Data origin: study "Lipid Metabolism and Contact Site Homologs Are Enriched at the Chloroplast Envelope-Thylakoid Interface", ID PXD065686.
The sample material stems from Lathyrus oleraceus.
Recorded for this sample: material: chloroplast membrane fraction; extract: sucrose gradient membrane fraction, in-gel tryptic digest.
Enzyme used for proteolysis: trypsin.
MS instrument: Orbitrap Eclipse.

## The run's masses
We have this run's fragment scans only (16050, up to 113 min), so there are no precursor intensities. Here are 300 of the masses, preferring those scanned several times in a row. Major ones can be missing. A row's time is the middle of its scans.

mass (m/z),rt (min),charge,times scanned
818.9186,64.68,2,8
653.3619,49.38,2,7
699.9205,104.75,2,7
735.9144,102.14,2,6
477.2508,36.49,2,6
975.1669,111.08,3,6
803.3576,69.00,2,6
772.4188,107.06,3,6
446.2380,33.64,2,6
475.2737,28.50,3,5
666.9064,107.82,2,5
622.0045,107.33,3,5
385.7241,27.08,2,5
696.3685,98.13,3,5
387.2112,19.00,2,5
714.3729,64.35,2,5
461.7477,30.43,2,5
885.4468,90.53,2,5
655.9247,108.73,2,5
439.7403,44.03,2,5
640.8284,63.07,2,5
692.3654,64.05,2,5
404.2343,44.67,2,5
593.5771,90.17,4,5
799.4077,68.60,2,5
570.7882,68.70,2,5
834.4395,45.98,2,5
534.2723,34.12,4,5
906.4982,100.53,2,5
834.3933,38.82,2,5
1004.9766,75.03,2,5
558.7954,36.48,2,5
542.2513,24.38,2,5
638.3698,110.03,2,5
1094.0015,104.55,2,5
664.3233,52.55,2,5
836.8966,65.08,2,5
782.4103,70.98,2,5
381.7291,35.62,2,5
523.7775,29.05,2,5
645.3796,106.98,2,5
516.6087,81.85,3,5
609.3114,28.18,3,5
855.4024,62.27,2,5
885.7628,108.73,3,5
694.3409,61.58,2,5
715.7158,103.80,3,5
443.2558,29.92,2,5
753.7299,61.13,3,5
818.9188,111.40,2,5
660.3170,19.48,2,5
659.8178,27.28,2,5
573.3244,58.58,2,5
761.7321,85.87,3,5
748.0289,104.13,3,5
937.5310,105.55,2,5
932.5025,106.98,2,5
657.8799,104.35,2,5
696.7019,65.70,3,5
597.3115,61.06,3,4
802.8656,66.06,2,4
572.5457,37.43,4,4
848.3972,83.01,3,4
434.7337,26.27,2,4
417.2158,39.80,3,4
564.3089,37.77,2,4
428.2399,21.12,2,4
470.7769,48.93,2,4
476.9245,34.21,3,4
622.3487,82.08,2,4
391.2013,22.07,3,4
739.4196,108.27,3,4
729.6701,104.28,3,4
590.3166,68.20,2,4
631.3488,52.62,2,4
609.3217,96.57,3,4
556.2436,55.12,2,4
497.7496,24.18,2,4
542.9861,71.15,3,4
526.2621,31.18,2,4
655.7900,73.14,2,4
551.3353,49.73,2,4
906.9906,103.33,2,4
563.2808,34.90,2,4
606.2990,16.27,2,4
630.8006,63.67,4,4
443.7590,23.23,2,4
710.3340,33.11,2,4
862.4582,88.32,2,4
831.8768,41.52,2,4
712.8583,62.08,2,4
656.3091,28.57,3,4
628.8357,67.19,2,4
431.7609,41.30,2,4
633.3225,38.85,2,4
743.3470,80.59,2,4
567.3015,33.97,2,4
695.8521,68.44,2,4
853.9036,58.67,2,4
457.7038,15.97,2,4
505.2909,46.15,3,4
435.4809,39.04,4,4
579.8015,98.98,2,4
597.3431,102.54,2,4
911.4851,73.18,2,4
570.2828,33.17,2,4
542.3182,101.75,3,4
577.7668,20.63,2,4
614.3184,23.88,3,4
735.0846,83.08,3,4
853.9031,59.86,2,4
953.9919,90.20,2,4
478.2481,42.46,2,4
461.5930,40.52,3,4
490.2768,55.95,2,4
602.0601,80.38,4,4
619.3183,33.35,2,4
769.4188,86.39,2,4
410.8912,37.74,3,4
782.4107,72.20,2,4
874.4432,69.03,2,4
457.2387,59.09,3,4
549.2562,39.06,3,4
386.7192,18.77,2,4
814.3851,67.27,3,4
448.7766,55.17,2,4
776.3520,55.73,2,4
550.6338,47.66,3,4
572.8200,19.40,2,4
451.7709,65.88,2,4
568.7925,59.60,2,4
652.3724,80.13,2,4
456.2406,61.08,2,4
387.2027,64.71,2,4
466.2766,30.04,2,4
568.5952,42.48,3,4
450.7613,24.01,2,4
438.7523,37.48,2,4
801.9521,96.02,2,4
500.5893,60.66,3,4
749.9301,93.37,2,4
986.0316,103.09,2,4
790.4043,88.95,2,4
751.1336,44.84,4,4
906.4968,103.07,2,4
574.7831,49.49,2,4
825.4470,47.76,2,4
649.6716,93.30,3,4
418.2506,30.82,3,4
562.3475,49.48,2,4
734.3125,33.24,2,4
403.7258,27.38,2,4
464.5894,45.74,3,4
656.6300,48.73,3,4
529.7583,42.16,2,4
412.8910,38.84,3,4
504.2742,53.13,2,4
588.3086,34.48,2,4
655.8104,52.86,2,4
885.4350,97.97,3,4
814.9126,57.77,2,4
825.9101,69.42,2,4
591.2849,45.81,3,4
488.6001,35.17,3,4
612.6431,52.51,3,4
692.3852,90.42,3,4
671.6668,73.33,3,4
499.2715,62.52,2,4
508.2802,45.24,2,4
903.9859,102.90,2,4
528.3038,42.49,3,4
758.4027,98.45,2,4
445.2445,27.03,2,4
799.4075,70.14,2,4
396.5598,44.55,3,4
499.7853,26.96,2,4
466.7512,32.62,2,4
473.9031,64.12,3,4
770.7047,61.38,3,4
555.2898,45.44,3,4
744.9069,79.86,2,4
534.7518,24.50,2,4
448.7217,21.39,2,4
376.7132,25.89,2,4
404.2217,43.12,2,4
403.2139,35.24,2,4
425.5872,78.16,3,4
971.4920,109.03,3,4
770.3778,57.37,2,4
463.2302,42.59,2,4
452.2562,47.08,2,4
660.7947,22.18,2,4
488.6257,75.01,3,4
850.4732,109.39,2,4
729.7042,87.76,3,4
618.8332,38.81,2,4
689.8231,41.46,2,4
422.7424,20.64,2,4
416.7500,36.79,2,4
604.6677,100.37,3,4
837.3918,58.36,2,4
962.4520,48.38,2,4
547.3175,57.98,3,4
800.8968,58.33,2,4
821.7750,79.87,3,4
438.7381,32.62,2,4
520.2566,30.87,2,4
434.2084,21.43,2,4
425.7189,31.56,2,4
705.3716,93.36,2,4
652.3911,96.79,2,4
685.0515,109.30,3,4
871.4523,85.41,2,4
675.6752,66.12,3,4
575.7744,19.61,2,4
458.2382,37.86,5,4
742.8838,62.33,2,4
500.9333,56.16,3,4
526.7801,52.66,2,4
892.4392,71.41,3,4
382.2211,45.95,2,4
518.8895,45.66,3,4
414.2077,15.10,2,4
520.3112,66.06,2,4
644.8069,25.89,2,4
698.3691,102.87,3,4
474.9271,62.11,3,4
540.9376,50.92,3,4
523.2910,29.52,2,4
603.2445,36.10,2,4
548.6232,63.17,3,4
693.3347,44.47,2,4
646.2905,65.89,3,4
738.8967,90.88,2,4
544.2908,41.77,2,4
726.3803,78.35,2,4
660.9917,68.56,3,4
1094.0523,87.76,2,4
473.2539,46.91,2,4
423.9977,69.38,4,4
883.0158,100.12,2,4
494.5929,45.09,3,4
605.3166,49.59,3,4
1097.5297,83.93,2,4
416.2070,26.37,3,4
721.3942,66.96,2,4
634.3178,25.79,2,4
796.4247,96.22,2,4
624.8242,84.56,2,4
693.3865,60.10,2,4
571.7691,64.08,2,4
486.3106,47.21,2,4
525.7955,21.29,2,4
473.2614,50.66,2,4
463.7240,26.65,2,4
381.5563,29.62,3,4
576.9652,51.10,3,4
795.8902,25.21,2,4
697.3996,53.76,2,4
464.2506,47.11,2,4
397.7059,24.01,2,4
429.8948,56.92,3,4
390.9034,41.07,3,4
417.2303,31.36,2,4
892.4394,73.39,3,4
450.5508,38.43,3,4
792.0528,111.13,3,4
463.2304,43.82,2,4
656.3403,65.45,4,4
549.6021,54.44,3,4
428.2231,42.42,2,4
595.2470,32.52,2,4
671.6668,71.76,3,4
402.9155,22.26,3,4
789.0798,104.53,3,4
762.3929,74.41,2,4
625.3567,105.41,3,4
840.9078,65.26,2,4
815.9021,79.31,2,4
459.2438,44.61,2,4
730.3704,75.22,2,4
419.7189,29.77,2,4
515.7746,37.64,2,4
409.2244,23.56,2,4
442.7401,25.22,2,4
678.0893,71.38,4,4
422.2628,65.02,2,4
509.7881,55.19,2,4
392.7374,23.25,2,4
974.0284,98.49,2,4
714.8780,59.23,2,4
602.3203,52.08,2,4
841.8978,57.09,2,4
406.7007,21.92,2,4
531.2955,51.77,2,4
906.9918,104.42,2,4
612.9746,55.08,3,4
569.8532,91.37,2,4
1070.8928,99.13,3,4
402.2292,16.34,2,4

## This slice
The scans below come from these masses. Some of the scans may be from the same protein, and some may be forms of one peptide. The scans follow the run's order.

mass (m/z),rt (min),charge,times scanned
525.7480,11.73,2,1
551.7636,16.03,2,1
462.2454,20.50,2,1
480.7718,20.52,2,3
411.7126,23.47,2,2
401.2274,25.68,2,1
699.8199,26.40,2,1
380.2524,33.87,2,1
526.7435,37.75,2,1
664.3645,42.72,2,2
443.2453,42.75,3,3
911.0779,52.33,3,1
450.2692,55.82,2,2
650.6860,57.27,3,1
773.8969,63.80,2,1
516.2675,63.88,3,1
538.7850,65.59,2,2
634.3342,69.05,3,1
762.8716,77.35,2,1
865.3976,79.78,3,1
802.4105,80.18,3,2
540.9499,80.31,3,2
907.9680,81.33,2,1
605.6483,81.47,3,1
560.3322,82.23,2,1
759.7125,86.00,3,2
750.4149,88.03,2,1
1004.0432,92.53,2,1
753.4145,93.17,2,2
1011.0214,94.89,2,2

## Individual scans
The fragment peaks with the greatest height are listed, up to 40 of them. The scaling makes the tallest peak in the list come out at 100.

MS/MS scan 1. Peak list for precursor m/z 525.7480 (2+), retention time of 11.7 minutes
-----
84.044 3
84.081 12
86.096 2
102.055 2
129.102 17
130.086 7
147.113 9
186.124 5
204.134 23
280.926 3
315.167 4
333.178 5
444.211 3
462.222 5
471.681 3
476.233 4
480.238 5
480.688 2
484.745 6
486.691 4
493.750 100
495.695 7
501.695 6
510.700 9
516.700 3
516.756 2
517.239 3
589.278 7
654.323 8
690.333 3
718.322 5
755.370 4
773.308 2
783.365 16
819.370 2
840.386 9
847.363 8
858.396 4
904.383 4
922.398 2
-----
Putative IDs:
1) GM(ox)RLDEEGK - very strong, 99%
Protein: Uncharacterized protein (KIW84_013052, A0A9D5GXH4)
Interpreted peaks:
Imm-E-H2O 84.044
Imm-K-NH3 84.081
Imm-L/I 86.096
Imm-E 102.055
y1-H2O 129.102
y1-NH3 130.086
y1 147.113
y2-H2O 186.124
y2 204.134
y3-H2O 315.167
y3 333.178
y4-H2O 444.211
y4 462.222
p-CH4SO^2 493.750
p-NH3^2 517.239
b5 589.278
b6-CH4SO 654.323
y6 690.333
b6 718.322
b7-CH4SO 783.365
a7 819.370
b8-CH4SO 840.386
b7 847.363
b8 904.383

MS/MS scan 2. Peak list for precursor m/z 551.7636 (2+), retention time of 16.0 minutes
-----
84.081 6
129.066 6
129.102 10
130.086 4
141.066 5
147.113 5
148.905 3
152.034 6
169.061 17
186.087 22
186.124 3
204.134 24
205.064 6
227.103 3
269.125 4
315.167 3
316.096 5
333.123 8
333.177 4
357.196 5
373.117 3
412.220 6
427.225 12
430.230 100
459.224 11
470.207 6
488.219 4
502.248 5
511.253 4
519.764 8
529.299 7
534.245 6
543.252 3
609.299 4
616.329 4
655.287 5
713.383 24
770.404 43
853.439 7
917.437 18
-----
Putative IDs:
1) GQM(ox)GPSVPEGK - very strong, 99%
Protein: Altered inheritance of mitochondria protein 32 (KIW84_035263, A0A9D4Y389)
Interpreted peaks:
Imm-K-NH3 84.081
y1-H2O 129.102
y1-NH3 130.086
y1 147.113
b2-NH3 169.061
b2 186.087
y2-H2O 186.124
y2 204.134
int(M(ox)G) 205.064
int(PE) 227.103
b3-CH4SO 269.125
y3-H2O 315.167
b3-NH3 316.096
b3 333.123
y3 333.177
y7^2 357.196
b4-NH3 373.117
y4-H2O 412.220
y9-CH4SO^2 427.225
y4 430.230
y9^2 459.224
p-CH4SO^2 519.764
y5 529.299
p-NH3^2 543.252
b7-CH4SO 609.299
y6 616.329
b7-H2O 655.287
y7 713.383
y8 770.404
y9-CH4SO 853.439
y9 917.437

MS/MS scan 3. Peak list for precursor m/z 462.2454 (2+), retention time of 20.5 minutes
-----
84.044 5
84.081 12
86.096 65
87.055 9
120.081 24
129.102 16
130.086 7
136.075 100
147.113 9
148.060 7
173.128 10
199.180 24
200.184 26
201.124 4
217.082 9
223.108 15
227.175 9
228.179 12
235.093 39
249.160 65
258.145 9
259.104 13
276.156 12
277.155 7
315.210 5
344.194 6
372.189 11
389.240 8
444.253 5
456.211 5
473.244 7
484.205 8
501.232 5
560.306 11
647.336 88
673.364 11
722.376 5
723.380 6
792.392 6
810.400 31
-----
Putative IDs:
1) LYSGNLEK - very strong, 99%
Protein: allene-oxide cyclase (KIW84_022864, A0A9D4YFX7)
Interpreted peaks:
Imm-E-H2O 84.044
Imm-K-NH3 84.081
Imm-L/I 86.096
Imm-N 87.055
y1-H2O 129.102
y1-NH3 130.086
Imm-Y 136.075
y1 147.113
a2 249.160
y2-H2O 258.145
int(SGN) 259.104
y2 276.156
b2 277.155
int(SGNL) 372.189
y3 389.240
y5 560.306
y6 647.336
y7-H2O 792.392
y7 810.400

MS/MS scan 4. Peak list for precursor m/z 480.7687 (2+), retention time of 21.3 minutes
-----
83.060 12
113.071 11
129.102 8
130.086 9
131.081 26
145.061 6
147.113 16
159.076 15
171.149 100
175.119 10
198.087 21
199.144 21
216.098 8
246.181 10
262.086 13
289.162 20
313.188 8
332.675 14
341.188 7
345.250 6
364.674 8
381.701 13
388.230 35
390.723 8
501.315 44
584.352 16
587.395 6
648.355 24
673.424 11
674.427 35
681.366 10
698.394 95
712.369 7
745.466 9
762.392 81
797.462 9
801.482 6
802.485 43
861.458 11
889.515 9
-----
Putative IDs:
1) VVNM(ox)LVNR - very strong, 99%
Protein: Small ribosomal subunit protein uS7c (rps7, Q6KGX3)
Interpreted peaks:
a2 171.149
y1 175.119
b2 199.144
int(NM(ox)) 262.086
y2 289.162
b3 313.188
y6^2 381.701
y3 388.230
y4 501.315
y5-CH4SO 584.352
y5 648.355
y6-CH4SO 698.394
y6 762.392
y7-CH4SO 797.462
y7 861.458
Likely also present: ASGASQLVVK (2+), giving y1 147.113, b2 159.076, b3 216.098, y2 246.181, y3 345.250, y6 673.424, y8 801.482

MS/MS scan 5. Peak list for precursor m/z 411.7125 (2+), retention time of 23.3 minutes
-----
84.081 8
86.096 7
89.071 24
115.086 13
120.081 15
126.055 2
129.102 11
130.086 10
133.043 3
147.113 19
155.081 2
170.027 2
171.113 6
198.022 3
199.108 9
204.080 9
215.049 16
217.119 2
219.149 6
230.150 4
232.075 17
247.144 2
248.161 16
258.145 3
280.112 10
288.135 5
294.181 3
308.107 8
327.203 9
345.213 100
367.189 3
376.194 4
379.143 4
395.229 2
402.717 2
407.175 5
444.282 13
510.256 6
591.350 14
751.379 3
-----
Putative IDs:
1) AC(cam)FVPTK - very strong, 99%
Protein: Rieske domain-containing protein (KIW84_071846, A0A9D4VJC8)
Interpreted peaks:
Imm-K-NH3 84.081
Imm-F 120.081
y1-H2O 129.102
y1-NH3 130.086
Imm-C(cam) 133.043
y1 147.113
int(PT-CO) 171.113
int(PT) 199.108
a2 204.080
int(FV-CO) 219.149
y2-H2O 230.150
b2 232.075
int(FV) 247.144
y2 248.161
int(C(cam)F-CO) 280.112
int(C(cam)F) 308.107
y3-H2O 327.203
y3 345.213
y6-H2O^2 367.189
y6^2 376.194
b3 379.143
int(C(cam)FV) 407.175
y4 444.282
y5 591.350
y6 751.379

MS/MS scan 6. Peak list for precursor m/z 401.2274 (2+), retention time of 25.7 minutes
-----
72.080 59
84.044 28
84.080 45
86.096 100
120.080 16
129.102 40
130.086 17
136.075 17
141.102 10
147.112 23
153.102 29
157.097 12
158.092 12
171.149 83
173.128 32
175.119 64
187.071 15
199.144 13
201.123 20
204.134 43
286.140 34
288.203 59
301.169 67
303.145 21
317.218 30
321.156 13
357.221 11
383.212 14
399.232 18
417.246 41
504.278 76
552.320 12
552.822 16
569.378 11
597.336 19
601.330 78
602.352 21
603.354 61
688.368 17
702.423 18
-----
Putative IDs:
1) LSPSELR - very weak, 30%
2) LSPSEIR - very weak, 30%
3) ISPSELR - very weak, 30%
The I/L forms fit the peaks equally well.
Protein: Pentatricopeptide repeat-containing protein At5g27460 (KIW84_051641, A0A9D4WPN4)
Interpreted peaks (first sequence):
Imm-E-H2O 84.044
Imm-L/I 86.096
y1-NH3 158.092
a2 173.128
y1 175.119
b2 201.123
y2 288.203
y5^2 301.169
y3-H2O 399.232
y3 417.246
y4 504.278
y5 601.330
y6 688.368

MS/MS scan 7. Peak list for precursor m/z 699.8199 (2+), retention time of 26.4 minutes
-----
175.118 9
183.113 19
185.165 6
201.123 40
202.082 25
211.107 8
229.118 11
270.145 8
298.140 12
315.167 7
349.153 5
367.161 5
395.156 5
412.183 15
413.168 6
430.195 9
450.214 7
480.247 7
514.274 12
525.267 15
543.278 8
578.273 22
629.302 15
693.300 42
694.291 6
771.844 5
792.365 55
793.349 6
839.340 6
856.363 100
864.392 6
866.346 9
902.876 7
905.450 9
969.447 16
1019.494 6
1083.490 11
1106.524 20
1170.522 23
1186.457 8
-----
Putative IDs:
1) EVSNIYDQM(ox)QR - very strong, 99%
Protein: Pentatricopeptide repeat-containing protein (KIW84_066295, A0A9D5A8F1)
Interpreted peaks:
y1 175.118
a2 201.123
int(SN) 202.082
b2-H2O 211.107
b2 229.118
b3-H2O 298.140
int(SNI) 315.167
b4-H2O 412.183
b4-NH3 413.168
b4 430.195
y3 450.214
y4-CH4SO 514.274
b5-H2O 525.267
b5 543.278
y4 578.273
y5-CH4SO 629.302
y5 693.300
y6-CH4SO 792.365
y6-NH3 839.340
y6 856.363
y7-CH4SO 905.450
y7 969.447
y8-CH4SO 1019.494
y8 1083.490
y9-CH4SO 1106.524
y9 1170.522

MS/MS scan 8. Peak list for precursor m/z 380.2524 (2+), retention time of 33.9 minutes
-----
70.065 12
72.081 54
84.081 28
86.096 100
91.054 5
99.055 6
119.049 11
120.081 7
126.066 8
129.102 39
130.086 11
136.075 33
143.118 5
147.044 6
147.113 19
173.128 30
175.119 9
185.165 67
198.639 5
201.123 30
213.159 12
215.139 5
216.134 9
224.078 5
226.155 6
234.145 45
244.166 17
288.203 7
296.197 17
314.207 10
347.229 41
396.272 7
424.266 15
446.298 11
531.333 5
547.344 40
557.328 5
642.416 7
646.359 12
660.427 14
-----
Putative IDs:
1) VLTVLSK - strong, 95%
Protein: Serine aminopeptidase S33 domain-containing protein (KIW84_022485, A0A9D4YAK5)
Interpreted peaks:
Imm-V 72.081
Imm-K-NH3 84.081
Imm-L/I 86.096
y1-H2O 129.102
y1-NH3 130.086
y1 147.113
int(TV-CO) 173.128
a2 185.165
int(TV) 201.123
b2 213.159
y4-NH3^2 215.139
y2-H2O 216.134
y2 234.145
b3-H2O 296.197
b3 314.207
y3 347.229
y4 446.298
y5 547.344
y6-H2O 642.416
y6 660.427

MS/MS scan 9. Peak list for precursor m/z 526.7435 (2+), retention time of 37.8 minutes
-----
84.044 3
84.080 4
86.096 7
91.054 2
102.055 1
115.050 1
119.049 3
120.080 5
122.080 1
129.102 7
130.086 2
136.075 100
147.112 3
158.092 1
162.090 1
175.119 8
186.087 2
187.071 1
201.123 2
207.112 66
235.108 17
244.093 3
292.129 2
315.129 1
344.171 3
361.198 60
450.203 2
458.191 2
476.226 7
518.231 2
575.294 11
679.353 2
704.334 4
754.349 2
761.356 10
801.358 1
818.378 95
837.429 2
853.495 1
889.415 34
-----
Putative IDs:
1) YAGGEVDWR - very strong, 99%
Protein: Rieske domain-containing protein (KIW84_071846, A0A9D4VJC8)
Interpreted peaks:
Imm-E-H2O 84.044
Imm-E 102.055
int(GG) 115.050
Imm-Y 136.075
y1-NH3 158.092
y1 175.119
int(AGG) 186.087
int(GE) 187.071
a2 207.112
b2 235.108
int(GGE) 244.093
b3 292.129
int(AGGE) 315.129
y2-NH3 344.171
y2 361.198
y3 476.226
p-NH3^2 518.231
y4 575.294
y5 704.334
y6 761.356
y7-NH3 801.358
y7 818.378
y8 889.415

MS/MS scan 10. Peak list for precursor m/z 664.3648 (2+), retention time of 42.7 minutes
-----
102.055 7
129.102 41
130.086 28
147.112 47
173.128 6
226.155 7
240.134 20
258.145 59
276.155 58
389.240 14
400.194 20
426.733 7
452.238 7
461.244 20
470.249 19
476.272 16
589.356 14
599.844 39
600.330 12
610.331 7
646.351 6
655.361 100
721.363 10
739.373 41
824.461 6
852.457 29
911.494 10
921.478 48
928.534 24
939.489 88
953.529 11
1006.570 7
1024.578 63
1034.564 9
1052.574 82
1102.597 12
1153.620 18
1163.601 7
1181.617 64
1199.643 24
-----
Putative IDs:
1) EGGRPLELSIEK - very strong, 99%
Protein: Rieske domain-containing protein (KIW84_071846, A0A9D4VJC8)
Interpreted peaks:
a1 102.055
y1-H2O 129.102
y1-NH3 130.086
y1 147.112
y2-H2O 258.145
y2 276.155
y3 389.240
b4 400.194
b8^2 426.733
b9-H2O^2 461.244
b9^2 470.249
y4 476.272
y5 589.356
y11^2 599.844
b6 610.331
p-H2O^2 655.361
b7-H2O 721.363
b7 739.373
a8 824.461
b8 852.457
a9 911.494
b9-H2O 921.478
y8 928.534
b9 939.489
a10 1024.578
b10-H2O 1034.564
b10 1052.574
a11 1153.620
b11-H2O 1163.601
b11 1181.617

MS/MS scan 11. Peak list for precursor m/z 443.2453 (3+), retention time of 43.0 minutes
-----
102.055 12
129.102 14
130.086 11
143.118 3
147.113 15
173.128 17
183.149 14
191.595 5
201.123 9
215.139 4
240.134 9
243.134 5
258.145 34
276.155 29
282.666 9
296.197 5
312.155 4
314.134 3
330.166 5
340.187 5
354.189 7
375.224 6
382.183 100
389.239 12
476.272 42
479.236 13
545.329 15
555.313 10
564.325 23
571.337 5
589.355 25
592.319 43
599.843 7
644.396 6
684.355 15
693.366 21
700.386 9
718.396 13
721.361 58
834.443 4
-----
Same neutral mass as scan 10, at another charge and at about the same time. The peaks in common include scan 10's y1, y2, y3, y4, y5 and y11^2.
Putative IDs:
1) EGGRPLELSIEK - very strong, 99%
Protein: Rieske domain-containing protein (KIW84_071846, A0A9D4VJC8)
Interpreted peaks:
a1 102.055
y1-H2O 129.102
y1-NH3 130.086
y1 147.113
int(LS-CO) 173.128
b4-H2O^2 191.595
int(LS) 201.123
int(LE-CO) 215.139
int(LE) 243.134
y2-H2O 258.145
y2 276.155
int(ELS-H2O) 312.155
int(ELS) 330.166
int(PLE) 340.187
b4-H2O 382.183
y3 389.239
y4 476.272
b5-H2O 479.236
y10^2 571.337
y5 589.355
b6-H2O 592.319
y11^2 599.843
y6-H2O 700.386
y6 718.396
b7-H2O 721.361
b8-H2O 834.443

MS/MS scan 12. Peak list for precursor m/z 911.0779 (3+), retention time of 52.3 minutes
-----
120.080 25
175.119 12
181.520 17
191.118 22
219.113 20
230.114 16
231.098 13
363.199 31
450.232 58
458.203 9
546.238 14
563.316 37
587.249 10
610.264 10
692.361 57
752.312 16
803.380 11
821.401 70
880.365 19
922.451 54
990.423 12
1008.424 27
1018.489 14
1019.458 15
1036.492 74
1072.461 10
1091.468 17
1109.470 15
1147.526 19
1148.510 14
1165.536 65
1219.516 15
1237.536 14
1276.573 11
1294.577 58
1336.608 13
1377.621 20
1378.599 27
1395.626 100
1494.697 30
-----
Putative IDs:
1) FASTSEEQQTQVTEENTEELSSTR - very strong, 99%
Protein: RRM domain-containing protein (KIW84_051668, A0A9D4WMP7)
Interpreted peaks:
Imm-F 120.080
y1 175.119
a2 191.118
b2 219.113
int(QT) 230.114
int(TE) 231.098
y3 363.199
y4 450.232
y5 563.316
y6 692.361
b7 752.312
y7 821.401
b8 880.365
y8 922.451
b9-H2O 990.423
b9 1008.424
y9-H2O 1018.489
y9-NH3 1019.458
y9 1036.492
b10-H2O 1091.468
b10 1109.470
y10-H2O 1147.526
y10-NH3 1148.510
y10 1165.536
b11-H2O 1219.516
b11 1237.536
y11-H2O 1276.573
y11 1294.577
b12 1336.608
y12-H2O 1377.621
y12-NH3 1378.599
y12 1395.626
y13 1494.697

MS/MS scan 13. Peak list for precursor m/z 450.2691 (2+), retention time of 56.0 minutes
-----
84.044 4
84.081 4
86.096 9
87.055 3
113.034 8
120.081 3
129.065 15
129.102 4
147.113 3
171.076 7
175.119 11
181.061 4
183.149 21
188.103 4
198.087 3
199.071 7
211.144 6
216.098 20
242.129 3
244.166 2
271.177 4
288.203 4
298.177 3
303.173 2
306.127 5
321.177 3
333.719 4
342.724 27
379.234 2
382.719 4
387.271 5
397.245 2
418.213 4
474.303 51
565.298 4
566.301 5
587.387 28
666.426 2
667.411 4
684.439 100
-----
Putative IDs:
1) TNPLSVLR - very strong, 99%
Protein: Small ribosomal subunit protein uS7c (rps7, Q6KGX3)
Interpreted peaks:
Imm-L/I 86.096
Imm-N 87.055
y1 175.119
int(PL-CO) 183.149
a2 188.103
b2-H2O 198.087
b2-NH3 199.071
int(PL) 211.144
b2 216.098
y2-NH3 271.177
y2 288.203
int(PLS) 298.177
y6-H2O^2 333.719
y6^2 342.724
y3 387.271
int(PLSV) 397.245
y4 474.303
y5 587.387
y6-H2O 666.426
y6-NH3 667.411
y6 684.439

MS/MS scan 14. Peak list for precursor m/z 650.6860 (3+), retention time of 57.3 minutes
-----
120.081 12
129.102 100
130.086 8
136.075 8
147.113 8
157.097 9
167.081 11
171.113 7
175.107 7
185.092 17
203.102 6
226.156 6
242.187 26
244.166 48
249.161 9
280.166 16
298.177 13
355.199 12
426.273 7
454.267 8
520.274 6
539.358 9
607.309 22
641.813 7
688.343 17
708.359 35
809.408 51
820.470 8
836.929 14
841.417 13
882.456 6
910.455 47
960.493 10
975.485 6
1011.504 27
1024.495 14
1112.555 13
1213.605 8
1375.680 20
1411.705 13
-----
Putative IDs:
1) LKPSIPTTTTTTTSFEPK - very strong, 99%
Protein: Uncharacterized protein (KIW84_066526, A0A9D5ABA5)
Interpreted peaks:
Imm-F 120.081
y1-H2O 129.102
y1-NH3 130.086
y1 147.113
int(PS-CO) 157.097
int(PS-H2O) 167.081
int(TT-CO) 175.107
int(PS) 185.092
int(TT) 203.102
y2-H2O 226.156
b2 242.187
y2 244.166
int(PSI-H2O) 280.166
int(PSI) 298.177
y3-H2O 355.199
b4 426.273
y4 520.274
b5 539.358
y5 607.309
y6 708.359
y7 809.408
y8 910.455
y9 1011.504
y10 1112.555
y11 1213.605
y13 1411.705

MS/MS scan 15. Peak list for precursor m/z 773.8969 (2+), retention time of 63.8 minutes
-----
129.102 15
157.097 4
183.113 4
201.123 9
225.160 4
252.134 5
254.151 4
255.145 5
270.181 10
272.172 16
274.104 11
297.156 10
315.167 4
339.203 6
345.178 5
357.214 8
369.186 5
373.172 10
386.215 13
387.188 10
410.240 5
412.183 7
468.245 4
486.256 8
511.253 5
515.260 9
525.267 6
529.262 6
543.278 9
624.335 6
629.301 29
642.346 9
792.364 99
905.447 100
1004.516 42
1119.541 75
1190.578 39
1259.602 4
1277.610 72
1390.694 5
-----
Putative IDs:
1) GVISADVIYNENPR - very strong, 99%
Protein: RRM domain-containing protein (KIW84_051668, A0A9D4WMP7)
Interpreted peaks:
a2 129.102
b2 157.097
int(IS-H2O) 183.113
int(IS) 201.123
y2-NH3 255.145
b3 270.181
y2 272.172
int(SAD) 274.104
b4-H2O 339.203
b4 357.214
y3-NH3 369.186
int(SADV) 373.172
y3 386.215
int(ISAD) 387.188
b5-H2O 410.240
y4 515.260
b6-H2O 525.267
b6 543.278
b7-H2O 624.335
y5 629.301
b7 642.346
y6 792.364
y7 905.447
y8 1004.516
y9 1119.541
y10 1190.578
y11-H2O 1259.602
y11 1277.610
y12 1390.694

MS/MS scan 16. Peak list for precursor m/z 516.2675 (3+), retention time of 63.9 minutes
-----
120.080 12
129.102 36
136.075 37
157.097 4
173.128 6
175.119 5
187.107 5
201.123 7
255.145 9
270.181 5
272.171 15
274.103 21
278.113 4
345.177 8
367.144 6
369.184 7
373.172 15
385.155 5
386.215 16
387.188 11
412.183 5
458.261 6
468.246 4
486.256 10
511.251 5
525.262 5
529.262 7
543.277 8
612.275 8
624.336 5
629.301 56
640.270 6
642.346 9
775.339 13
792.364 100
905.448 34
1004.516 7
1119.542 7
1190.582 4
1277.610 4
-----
Same neutral mass as scan 15, at another charge and at about the same time. Recurring here: scan 15's y3, y5, y6, y7, y8, y9, y10 and y11.
Putative IDs:
1) GVISADVIYNENPR - very strong, 99%
Protein: RRM domain-containing protein (KIW84_051668, A0A9D4WMP7)
Interpreted peaks:
a2 129.102
Imm-Y 136.075
b2 157.097
int(IS-CO) 173.128
y1 175.119
int(IS) 201.123
y2-NH3 255.145
b3 270.181
y2 272.171
int(SAD) 274.103
int(YN) 278.113
y3-NH3 369.184
int(SADV) 373.172
y3 386.215
int(ISAD) 387.188
b6-H2O 525.262
b6 543.277
y5-NH3 612.275
b7-H2O 624.336
y5 629.301
b7 642.346
y6-NH3 775.339
y6 792.364
y7 905.448
y8 1004.516
y9 1119.542
y10 1190.582
y11 1277.610

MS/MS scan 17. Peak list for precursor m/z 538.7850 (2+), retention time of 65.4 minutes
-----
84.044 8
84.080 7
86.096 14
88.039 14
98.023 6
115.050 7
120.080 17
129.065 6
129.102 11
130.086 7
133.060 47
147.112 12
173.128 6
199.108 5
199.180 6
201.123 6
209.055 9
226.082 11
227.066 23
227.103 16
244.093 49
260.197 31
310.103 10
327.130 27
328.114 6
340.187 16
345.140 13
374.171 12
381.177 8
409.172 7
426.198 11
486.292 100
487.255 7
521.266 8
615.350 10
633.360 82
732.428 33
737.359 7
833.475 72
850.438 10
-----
Putative IDs:
1) DQTVFPELK - very strong, 99%
Protein: Large ribosomal subunit protein uL5c (KIW84_033537, A0A9D4XXV9)
Interpreted peaks:
Imm-E-H2O 84.044
Imm-K-NH3 84.080
Imm-L/I 86.096
a1 88.039
Imm-F 120.080
y1-H2O 129.102
y1-NH3 130.086
y1 147.112
int(TV-CO) 173.128
int(PE-CO) 199.108
int(TV) 201.123
b2-H2O 226.082
b2-NH3 227.066
int(PE) 227.103
b2 244.093
y2 260.197
b3-H2O 327.130
b3-NH3 328.114
int(PEL) 340.187
b3 345.140
int(FPE) 374.171
b4-H2O 426.198
y4 486.292
int(FPEL) 487.255
y5-H2O 615.350
y5 633.360
y6 732.428
y7 833.475

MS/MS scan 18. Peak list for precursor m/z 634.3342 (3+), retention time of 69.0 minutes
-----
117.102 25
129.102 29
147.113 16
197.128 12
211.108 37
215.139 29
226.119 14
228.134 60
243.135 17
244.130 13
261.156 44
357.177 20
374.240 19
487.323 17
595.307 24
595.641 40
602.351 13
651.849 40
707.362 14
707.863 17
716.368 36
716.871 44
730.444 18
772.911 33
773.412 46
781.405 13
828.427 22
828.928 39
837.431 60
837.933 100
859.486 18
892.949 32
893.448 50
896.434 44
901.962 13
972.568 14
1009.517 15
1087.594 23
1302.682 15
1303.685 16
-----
Putative IDs:
1) VQELESQDLEKDILNK - very strong, 99%
Protein: NAD(P)H-quinone oxidoreductase subunit U, chloroplastic (KIW84_053025, A0A9D4WP75)
Interpreted peaks:
y1-H2O 129.102
y1 147.113
b2-NH3 211.108
int(EL-CO) 215.139
b2 228.134
int(EL) 243.135
y2-NH3 244.130
y2 261.156
b3 357.177
y3 374.240
y4 487.323
y5 602.351
y11^2 651.849
y12-H2O^2 707.362
y12-H2O^2+i 707.863
y12^2 716.368
y12^2+i 716.871
y6 730.444
y13^2 772.911
y13^2+i 773.412
y14-H2O^2 828.427
y14-H2O^2+i 828.928
y14^2 837.431
y14^2+i 837.933
y7 859.486
y15-NH3^2 892.949
y15-NH3^2+i 893.448
y8 972.568
y9 1087.594
y11 1302.682
y11+i 1303.685

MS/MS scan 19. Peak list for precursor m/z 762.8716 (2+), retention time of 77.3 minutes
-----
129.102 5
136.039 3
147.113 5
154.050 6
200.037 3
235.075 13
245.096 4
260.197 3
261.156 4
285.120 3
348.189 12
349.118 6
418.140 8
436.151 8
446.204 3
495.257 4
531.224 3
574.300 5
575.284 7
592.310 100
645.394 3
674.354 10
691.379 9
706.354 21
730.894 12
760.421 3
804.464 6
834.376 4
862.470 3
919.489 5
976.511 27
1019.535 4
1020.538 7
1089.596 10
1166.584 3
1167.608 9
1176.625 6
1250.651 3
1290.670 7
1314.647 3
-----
Putative IDs:
1) SM(ox)NSLGDLVPFSNK - very strong, 99%
Protein: allene-oxide cyclase (KIW84_022864, A0A9D4YFX7)
Interpreted peaks:
y1-H2O 129.102
y1 147.113
b2 235.075
y2 261.156
b3-CH4SO 285.120
y3 348.189
b3 349.118
b4-H2O 418.140
b4 436.151
int(PFSN) 446.204
y4 495.257
b5-H2O 531.224
y5-H2O 574.300
y5-NH3 575.284
y5 592.310
y6-NH3 674.354
y6 691.379
y7 804.464
b8 834.376
y8 919.489
y9 976.511
y10 1089.596
y11 1176.625
y12 1290.670

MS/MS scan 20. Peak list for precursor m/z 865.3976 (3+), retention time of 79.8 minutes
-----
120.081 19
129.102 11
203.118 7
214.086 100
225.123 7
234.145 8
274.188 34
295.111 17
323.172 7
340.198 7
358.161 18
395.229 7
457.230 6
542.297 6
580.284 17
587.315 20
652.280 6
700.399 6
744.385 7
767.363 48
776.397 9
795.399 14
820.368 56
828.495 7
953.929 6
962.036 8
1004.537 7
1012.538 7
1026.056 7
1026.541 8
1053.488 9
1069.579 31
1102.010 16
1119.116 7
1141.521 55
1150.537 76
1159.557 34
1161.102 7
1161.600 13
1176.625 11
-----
Putative IDs:
1) FM(ox)PPSIFYAYSDPNKPASSDESK - strong, 90%
Protein: Rieske domain-containing protein (KIW84_071846, A0A9D4VJC8)
Interpreted peaks:
Imm-F 120.081
y1-H2O 129.102
y2 234.145
b2 295.111
int(PNK) 340.198
int(PPSI) 395.229
int(PPSIF) 542.297
y11^2 580.284
y6 652.280
y21^3 767.363
y8 820.368
y19^2 1053.488
y20^2 1102.010
y21^2 1150.537
y11 1159.557

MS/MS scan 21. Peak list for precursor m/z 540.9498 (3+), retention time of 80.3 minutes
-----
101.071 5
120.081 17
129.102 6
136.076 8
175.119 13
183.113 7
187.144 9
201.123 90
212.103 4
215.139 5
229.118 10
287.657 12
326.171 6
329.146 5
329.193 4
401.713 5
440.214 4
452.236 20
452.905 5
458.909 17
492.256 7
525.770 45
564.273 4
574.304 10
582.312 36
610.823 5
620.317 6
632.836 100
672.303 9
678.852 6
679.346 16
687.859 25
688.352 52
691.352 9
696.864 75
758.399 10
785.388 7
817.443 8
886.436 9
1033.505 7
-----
Putative IDs:
1) DLQTLFTLDENRR - very strong, 99%
Protein: Uncharacterized protein (KIW84_066526, A0A9D5ABA5)
Interpreted peaks:
Imm-Q 101.071
Imm-F 120.081
y1 175.119
int(TL-CO) 187.144
a2 201.123
int(TL) 215.139
b2 229.118
y4^2 287.657
y6^2 401.713
b4-H2O 440.214
y7^2 452.236
y8^2 525.770
y4 574.304
y9^2 582.312
y10^2 632.836
y5-NH3 672.303
y11-H2O^2 687.859
y11-NH3^2 688.352
y11^2 696.864
y6-NH3 785.388
y7-NH3 886.436
y8-NH3 1033.505

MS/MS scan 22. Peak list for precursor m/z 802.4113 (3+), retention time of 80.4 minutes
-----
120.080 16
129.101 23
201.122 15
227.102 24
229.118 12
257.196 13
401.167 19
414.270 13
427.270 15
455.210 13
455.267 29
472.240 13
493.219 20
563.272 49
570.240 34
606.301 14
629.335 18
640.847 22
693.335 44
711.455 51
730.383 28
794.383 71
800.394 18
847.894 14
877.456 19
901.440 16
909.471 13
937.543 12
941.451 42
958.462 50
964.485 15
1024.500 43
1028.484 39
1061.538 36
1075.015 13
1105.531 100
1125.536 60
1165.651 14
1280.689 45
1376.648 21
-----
Putative IDs:
1) KKPPFIPEIDDPSFTSLM(ox)GNR - very strong, 99%
Protein: Rieske domain-containing protein (KIW84_071846, A0A9D4VJC8)
Interpreted peaks:
Imm-F 120.080
b2^2 129.101
int(SL) 201.122
int(PE) 227.102
b2 257.196
int(PPFI) 455.267
y4 493.219
y10^2 563.272
int(PEIDD) 570.240
y5 606.301
y6-CH4SO 629.335
b11^2 640.847
y6 693.335
b6 711.455
y7-CH4SO 730.383
y7 794.383
y15^2 847.894
y8-CH4SO 877.456
b8 937.543
y8 941.451
y9-CH4SO 964.485
y9 1028.484
y10-CH4SO 1061.538
y19^2 1075.015
y10 1125.536
b11 1280.689
Likely also present: VEDGVFGTSGGFGFTK (2+), giving b2 229.118, b4 401.167, y8 800.394, y9 901.440, y10 958.462, y11 1105.531, y14 1376.648

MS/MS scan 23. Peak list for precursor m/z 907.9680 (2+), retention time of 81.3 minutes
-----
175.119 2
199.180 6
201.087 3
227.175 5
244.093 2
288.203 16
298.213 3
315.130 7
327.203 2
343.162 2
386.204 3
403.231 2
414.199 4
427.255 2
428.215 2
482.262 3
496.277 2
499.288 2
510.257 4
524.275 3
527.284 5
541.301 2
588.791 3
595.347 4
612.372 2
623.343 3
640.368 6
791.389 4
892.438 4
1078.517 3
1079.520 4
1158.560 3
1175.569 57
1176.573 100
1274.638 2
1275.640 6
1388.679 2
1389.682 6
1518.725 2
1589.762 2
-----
Putative IDs:
1) LLAENVPWTSTAEDIR - very strong, 99%
Protein: RRM domain-containing protein (KIW84_051668, A0A9D4WMP7)
Interpreted peaks:
y1 175.119
a2 199.180
int(AE) 201.087
b2 227.175
int(EN) 244.093
y2 288.203
b3 298.213
int(AEN) 315.130
int(ENV) 343.162
y3-NH3 386.204
y3 403.231
int(AENV) 414.199
b4 427.255
int(LAEN) 428.215
b5-NH3 524.275
b5 541.301
a6 612.372
b6-NH3 623.343
b6 640.368
y7 791.389
y8 892.438
y9 1078.517
y9+i 1079.520
y10 1175.569
y11 1274.638
y12 1388.679

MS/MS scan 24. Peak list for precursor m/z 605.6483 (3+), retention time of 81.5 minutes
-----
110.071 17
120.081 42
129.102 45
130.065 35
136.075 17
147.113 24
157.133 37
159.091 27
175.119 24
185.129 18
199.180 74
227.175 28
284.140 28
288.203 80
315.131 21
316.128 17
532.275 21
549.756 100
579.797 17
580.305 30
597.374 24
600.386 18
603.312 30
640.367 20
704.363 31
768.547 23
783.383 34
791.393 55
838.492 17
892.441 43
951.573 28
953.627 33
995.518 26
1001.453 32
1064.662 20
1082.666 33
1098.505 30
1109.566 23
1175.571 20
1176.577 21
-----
The same neutral mass as scan 23, in a different charge state and at about the same time. Recurring here: that scan's b2, b6, y1, y2, y7, y8 and y10.
Putative IDs:
1) LLAENVPWTSTAEDIR - very strong, 99%
Protein: RRM domain-containing protein (KIW84_051668, A0A9D4WMP7)
Interpreted peaks:
Imm-W 159.091
y1 175.119
a2 199.180
b2 227.175
y2 288.203
int(AEN) 315.131
y4 532.275
y5 603.312
b6 640.367
y6 704.363
y7 791.393
y8 892.441
y10 1175.571
y10+i 1176.577

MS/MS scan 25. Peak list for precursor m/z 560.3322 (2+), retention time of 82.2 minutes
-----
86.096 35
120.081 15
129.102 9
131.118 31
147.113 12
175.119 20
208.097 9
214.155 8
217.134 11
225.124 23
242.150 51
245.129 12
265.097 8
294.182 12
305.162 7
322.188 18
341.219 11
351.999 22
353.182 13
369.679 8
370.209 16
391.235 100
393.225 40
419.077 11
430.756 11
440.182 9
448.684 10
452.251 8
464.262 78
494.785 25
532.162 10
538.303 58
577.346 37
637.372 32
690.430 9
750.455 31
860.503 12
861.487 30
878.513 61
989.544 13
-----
Putative IDs:
1) LQQIVFPFK - very strong, 99%
Protein: allene-oxide cyclase (KIW84_022864, A0A9D4YFX7)
Interpreted peaks:
Imm-L/I 86.096
Imm-F 120.081
y1-H2O 129.102
y1 147.113
a2 214.155
int(FP-CO) 217.134
b2-NH3 225.124
b2 242.150
int(FP) 245.129
y2 294.182
int(QIV) 341.219
b3-NH3 353.182
b3 370.209
y3 391.235
y4 538.303
y5 637.372
y6 750.455
y7-NH3 861.487
y7 878.513
y8-NH3 989.544

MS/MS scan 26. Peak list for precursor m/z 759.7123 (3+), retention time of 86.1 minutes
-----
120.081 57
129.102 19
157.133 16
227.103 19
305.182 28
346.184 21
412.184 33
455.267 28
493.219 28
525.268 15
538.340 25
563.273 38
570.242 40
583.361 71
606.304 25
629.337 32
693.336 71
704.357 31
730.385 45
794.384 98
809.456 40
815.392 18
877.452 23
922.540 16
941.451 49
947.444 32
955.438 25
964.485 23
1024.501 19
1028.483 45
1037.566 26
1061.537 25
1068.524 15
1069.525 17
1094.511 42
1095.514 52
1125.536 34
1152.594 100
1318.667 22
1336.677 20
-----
Against scan 22, the neutral mass is about 128.10 Da lighter. Shared peaks include scan 22's y4, y5, y6, y7, y8, y9, y10 and y10^2. Moved by the same mass: scan 22's b6 to 583.361 (b5 here), b8 to 809.456 (b7 here), b11 to 1152.594 (b10 here).
Putative IDs:
1) KPPFIPEIDDPSFTSLM(ox)GNR - very strong, 99%
Protein: Rieske domain-containing protein (KIW84_071846, A0A9D4VJC8)
Interpreted peaks:
Imm-F 120.081
int(PE) 227.103
y3 346.184
int(PPFI) 455.267
y4 493.219
y10^2 563.273
int(PEIDD) 570.242
b5 583.361
y5 606.304
y6-CH4SO 629.337
y6 693.336
y7-CH4SO 730.385
y7 794.384
b7 809.456
y8-CH4SO 877.452
b8 922.540
y8 941.451
y9-CH4SO 964.485
y9 1028.483
b9 1037.566
y10-CH4SO 1061.537
y10 1125.536
b10 1152.594
b12-H2O 1318.667
b12 1336.677

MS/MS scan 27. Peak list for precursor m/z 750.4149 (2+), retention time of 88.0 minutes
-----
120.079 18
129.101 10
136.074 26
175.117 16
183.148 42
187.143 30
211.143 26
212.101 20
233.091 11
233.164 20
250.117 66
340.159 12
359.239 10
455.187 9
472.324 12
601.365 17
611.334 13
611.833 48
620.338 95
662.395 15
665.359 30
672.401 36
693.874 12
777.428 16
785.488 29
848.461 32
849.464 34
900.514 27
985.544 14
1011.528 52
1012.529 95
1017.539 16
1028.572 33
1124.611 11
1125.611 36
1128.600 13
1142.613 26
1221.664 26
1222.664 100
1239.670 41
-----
Putative IDs:
1) LFPNQDLAELAIR - very strong, 99%
Protein: Serine aminopeptidase S33 domain-containing protein (KIW84_022485, A0A9D4YAK5)
Interpreted peaks:
Imm-F 120.079
y1 175.117
int(PN) 212.101
a2 233.164
int(PNQ) 340.159
y3 359.239
int(PNQD) 455.187
y4 472.324
y5 601.365
y11-H2O^2 611.334
y11^2 620.338
y6 672.401
y12^2 693.874
y7 785.488
y8 900.514
y9 1028.572
y10-H2O 1124.611
y10 1142.613
y11-H2O 1221.664
y11 1239.670

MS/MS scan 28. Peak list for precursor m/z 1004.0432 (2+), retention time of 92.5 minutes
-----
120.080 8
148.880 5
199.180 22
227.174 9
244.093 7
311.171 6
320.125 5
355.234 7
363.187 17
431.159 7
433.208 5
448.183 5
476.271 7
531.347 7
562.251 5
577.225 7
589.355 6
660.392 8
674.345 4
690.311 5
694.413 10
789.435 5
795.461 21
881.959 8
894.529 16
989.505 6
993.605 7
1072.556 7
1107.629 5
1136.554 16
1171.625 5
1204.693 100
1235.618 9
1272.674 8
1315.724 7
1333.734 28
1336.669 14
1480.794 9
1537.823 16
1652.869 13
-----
Putative IDs:
1) LIQDGFEPNVVTYGTILK - very strong, 99%
Protein: Pentatricopeptide repeat-containing protein (KIW84_066295, A0A9D5A8F1)
Interpreted peaks:
Imm-F 120.080
a2 199.180
b2 227.174
int(QD) 244.093
int(PNV) 311.171
int(DGF) 320.125
b3 355.234
int(QDGF) 448.183
y5 531.347
b6 674.345
y6 694.413
y7 795.461
y16-H2O^2 881.959
y8 894.529
y9 993.605
y10 1107.629
y11 1204.693
y12-H2O 1315.724
y12 1333.734
y13 1480.794
y14 1537.823
y15 1652.869
Likely also present: LLDSNQTVM(ox)EAEALISEK (2+), giving y3 363.187, y4 476.271, y5 589.355, y6 660.392, y7 789.435, y10 1136.554, y11 1235.618, y12 1336.669

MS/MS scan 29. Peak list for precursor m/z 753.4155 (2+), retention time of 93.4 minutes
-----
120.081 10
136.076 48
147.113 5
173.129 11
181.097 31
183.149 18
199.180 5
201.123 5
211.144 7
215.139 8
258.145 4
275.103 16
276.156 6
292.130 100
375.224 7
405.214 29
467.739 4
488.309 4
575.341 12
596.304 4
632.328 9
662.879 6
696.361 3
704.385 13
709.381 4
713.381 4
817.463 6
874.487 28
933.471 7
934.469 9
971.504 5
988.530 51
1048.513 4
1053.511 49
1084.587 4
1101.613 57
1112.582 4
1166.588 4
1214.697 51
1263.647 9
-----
Putative IDs:
1) YQIINGLESLVEK - very strong, 99%
Protein: Retention in endoplasmic reticulum protein 1 (KIW84_057145, A0A9D5ANF8)
Interpreted peaks:
Imm-Y 136.076
y1 147.113
int(SL-CO) 173.129
int(SL) 201.123
y2-H2O 258.145
b2-NH3 275.103
y2 276.156
b2 292.130
y3 375.224
b3 405.214
y4 488.309
y5 575.341
y12-H2O^2 662.879
y6 704.385
y7 817.463
y8 874.487
y9-NH3 971.504
y9 988.530
y10-NH3 1084.587
y10 1101.613
y11 1214.697

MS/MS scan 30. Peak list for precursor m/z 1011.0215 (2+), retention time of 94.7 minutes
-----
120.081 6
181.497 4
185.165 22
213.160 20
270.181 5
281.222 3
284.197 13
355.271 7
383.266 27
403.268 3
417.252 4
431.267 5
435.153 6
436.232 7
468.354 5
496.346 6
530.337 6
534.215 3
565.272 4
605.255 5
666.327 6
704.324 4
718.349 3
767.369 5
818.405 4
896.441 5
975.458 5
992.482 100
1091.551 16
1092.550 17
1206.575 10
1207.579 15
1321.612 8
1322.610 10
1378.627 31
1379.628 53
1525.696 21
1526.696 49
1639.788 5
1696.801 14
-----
Putative IDs:
1) IVIGLFGDDVPQTTENFR - very strong, 99%
Protein: Peptidyl-prolyl cis-trans isomerase (KIW84_066604, A0A9D5ABT5)
Interpreted peaks:
Imm-F 120.081
a2 185.165
b2 213.160
int(VIG) 270.181
int(IGL) 284.197
a4 355.271
b4 383.266
int(IGLF) 431.267
int(FGDD) 435.153
y3 436.232
a5 468.354
b5 496.346
y4 565.272
y5 666.327
y6 767.369
y16-NH3^2 896.441
y8-NH3 975.458
y8 992.482
y9 1091.551
y9+i 1092.550
y10 1206.575
y11 1321.612
y11+i 1322.610
y12 1378.627
y13 1525.696

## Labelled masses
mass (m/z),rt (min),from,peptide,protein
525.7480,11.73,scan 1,GM(ox)RLDEEGK,Uncharacterized protein (A0A9D5GXH4)
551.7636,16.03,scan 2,GQM(ox)GPSVPEGK,Altered inheritance of mitochondria protein 32 (A0A9D4Y389)
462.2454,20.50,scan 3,LYSGNLEK,allene-oxide cyclase (A0A9D4YFX7)
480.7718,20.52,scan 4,VVNM(ox)LVNR,rps7
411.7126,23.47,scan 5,AC(cam)FVPTK,Rieske domain-containing protein (A0A9D4VJC8)
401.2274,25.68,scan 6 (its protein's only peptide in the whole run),LSPSELR (I or L uncertain),Pentatricopeptide repeat-containing protein At5g27460 (A0A9D4WPN4) (rests on one peptide)
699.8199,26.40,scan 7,EVSNIYDQM(ox)QR,Pentatricopeptide repeat-containing protein (A0A9D5A8F1)
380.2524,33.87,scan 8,VLTVLSK,Serine aminopeptidase S33 domain-containing protein (A0A9D4YAK5)
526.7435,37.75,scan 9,YAGGEVDWR,Rieske domain-containing protein (A0A9D4VJC8)
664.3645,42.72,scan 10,EGGRPLELSIEK,Rieske domain-containing protein (A0A9D4VJC8)
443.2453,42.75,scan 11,EGGRPLELSIEK,Rieske domain-containing protein (A0A9D4VJC8)
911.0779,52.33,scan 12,FASTSEEQQTQVTEENTEELSSTR,RRM domain-containing protein (A0A9D4WMP7)
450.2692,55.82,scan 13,TNPLSVLR,rps7
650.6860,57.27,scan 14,LKPSIPTTTTTTTSFEPK,Uncharacterized protein (A0A9D5ABA5)
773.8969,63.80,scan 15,GVISADVIYNENPR,RRM domain-containing protein (A0A9D4WMP7)
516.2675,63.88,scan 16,GVISADVIYNENPR,RRM domain-containing protein (A0A9D4WMP7)
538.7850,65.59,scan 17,DQTVFPELK,Large ribosomal subunit protein uL5c (A0A9D4XXV9)
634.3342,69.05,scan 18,VQELESQDLEKDILNK,"NAD(P)H-quinone oxidoreductase subunit U, chloroplastic (A0A9D4WP75)"
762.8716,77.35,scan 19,SM(ox)NSLGDLVPFSNK,allene-oxide cyclase (A0A9D4YFX7)
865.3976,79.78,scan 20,FM(ox)PPSIFYAYSDPNKPASSDESK,Rieske domain-containing protein (A0A9D4VJC8)
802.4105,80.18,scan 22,KKPPFIPEIDDPSFTSLM(ox)GNR,Rieske domain-containing protein (A0A9D4VJC8)
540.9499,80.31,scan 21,DLQTLFTLDENRR,Uncharacterized protein (A0A9D5ABA5)
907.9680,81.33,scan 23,LLAENVPWTSTAEDIR,RRM domain-containing protein (A0A9D4WMP7)
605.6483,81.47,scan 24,LLAENVPWTSTAEDIR,RRM domain-containing protein (A0A9D4WMP7)
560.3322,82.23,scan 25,LQQIVFPFK,allene-oxide cyclase (A0A9D4YFX7)
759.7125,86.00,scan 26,KPPFIPEIDDPSFTSLM(ox)GNR,Rieske domain-containing protein (A0A9D4VJC8)
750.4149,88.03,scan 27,LFPNQDLAELAIR,Serine aminopeptidase S33 domain-containing protein (A0A9D4YAK5)
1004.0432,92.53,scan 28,LIQDGFEPNVVTYGTILK,Pentatricopeptide repeat-containing protein (A0A9D5A8F1)
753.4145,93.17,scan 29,YQIINGLESLVEK,Retention in endoplasmic reticulum protein 1 (A0A9D5ANF8)
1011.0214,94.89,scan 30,IVIGLFGDDVPQTTENFR,Peptidyl-prolyl cis-trans isomerase (A0A9D5ABT5)

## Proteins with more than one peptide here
- Scans 3, 19 and 25: 3 peptides of allene-oxide cyclase (KIW84_022864, A0A9D4YFX7). These scans cover residues 106-127 and 196-204 of its 252 residues.
- Scans 4 and 13: 2 peptides of Small ribosomal subunit protein uS7c (rps7, Q6KGX3). These scans cover residues 23-30 and 57-64 of its 156 residues.
- Scans 5, 9, 10, 11, 20, 22 and 26: 6 peptides of Rieske domain-containing protein (KIW84_071846, A0A9D4VJC8). These scans cover residues 215-235, 274-285, 302-324, 402-408 and 423-431 of its 534 residues.
- Scans 7 and 28: 2 peptides of Pentatricopeptide repeat-containing protein (KIW84_066295, A0A9D5A8F1). These scans cover residues 333-343 and 446-463 of its 583 residues.
- Scans 8 and 27: 2 peptides of Serine aminopeptidase S33 domain-containing protein (KIW84_022485, A0A9D4YAK5). These scans cover residues 254-260 and 267-279 of its 391 residues.
- Scans 12, 15, 16, 23 and 24: 3 peptides of RRM domain-containing protein (KIW84_051668, A0A9D4WMP7). These scans cover residues 74-113 and 215-228 of its 297 residues.
- Scans 14 and 21: 2 peptides of Uncharacterized protein (KIW84_066526, A0A9D5ABA5). These scans cover residues 44-61 and 91-103 of its 426 residues.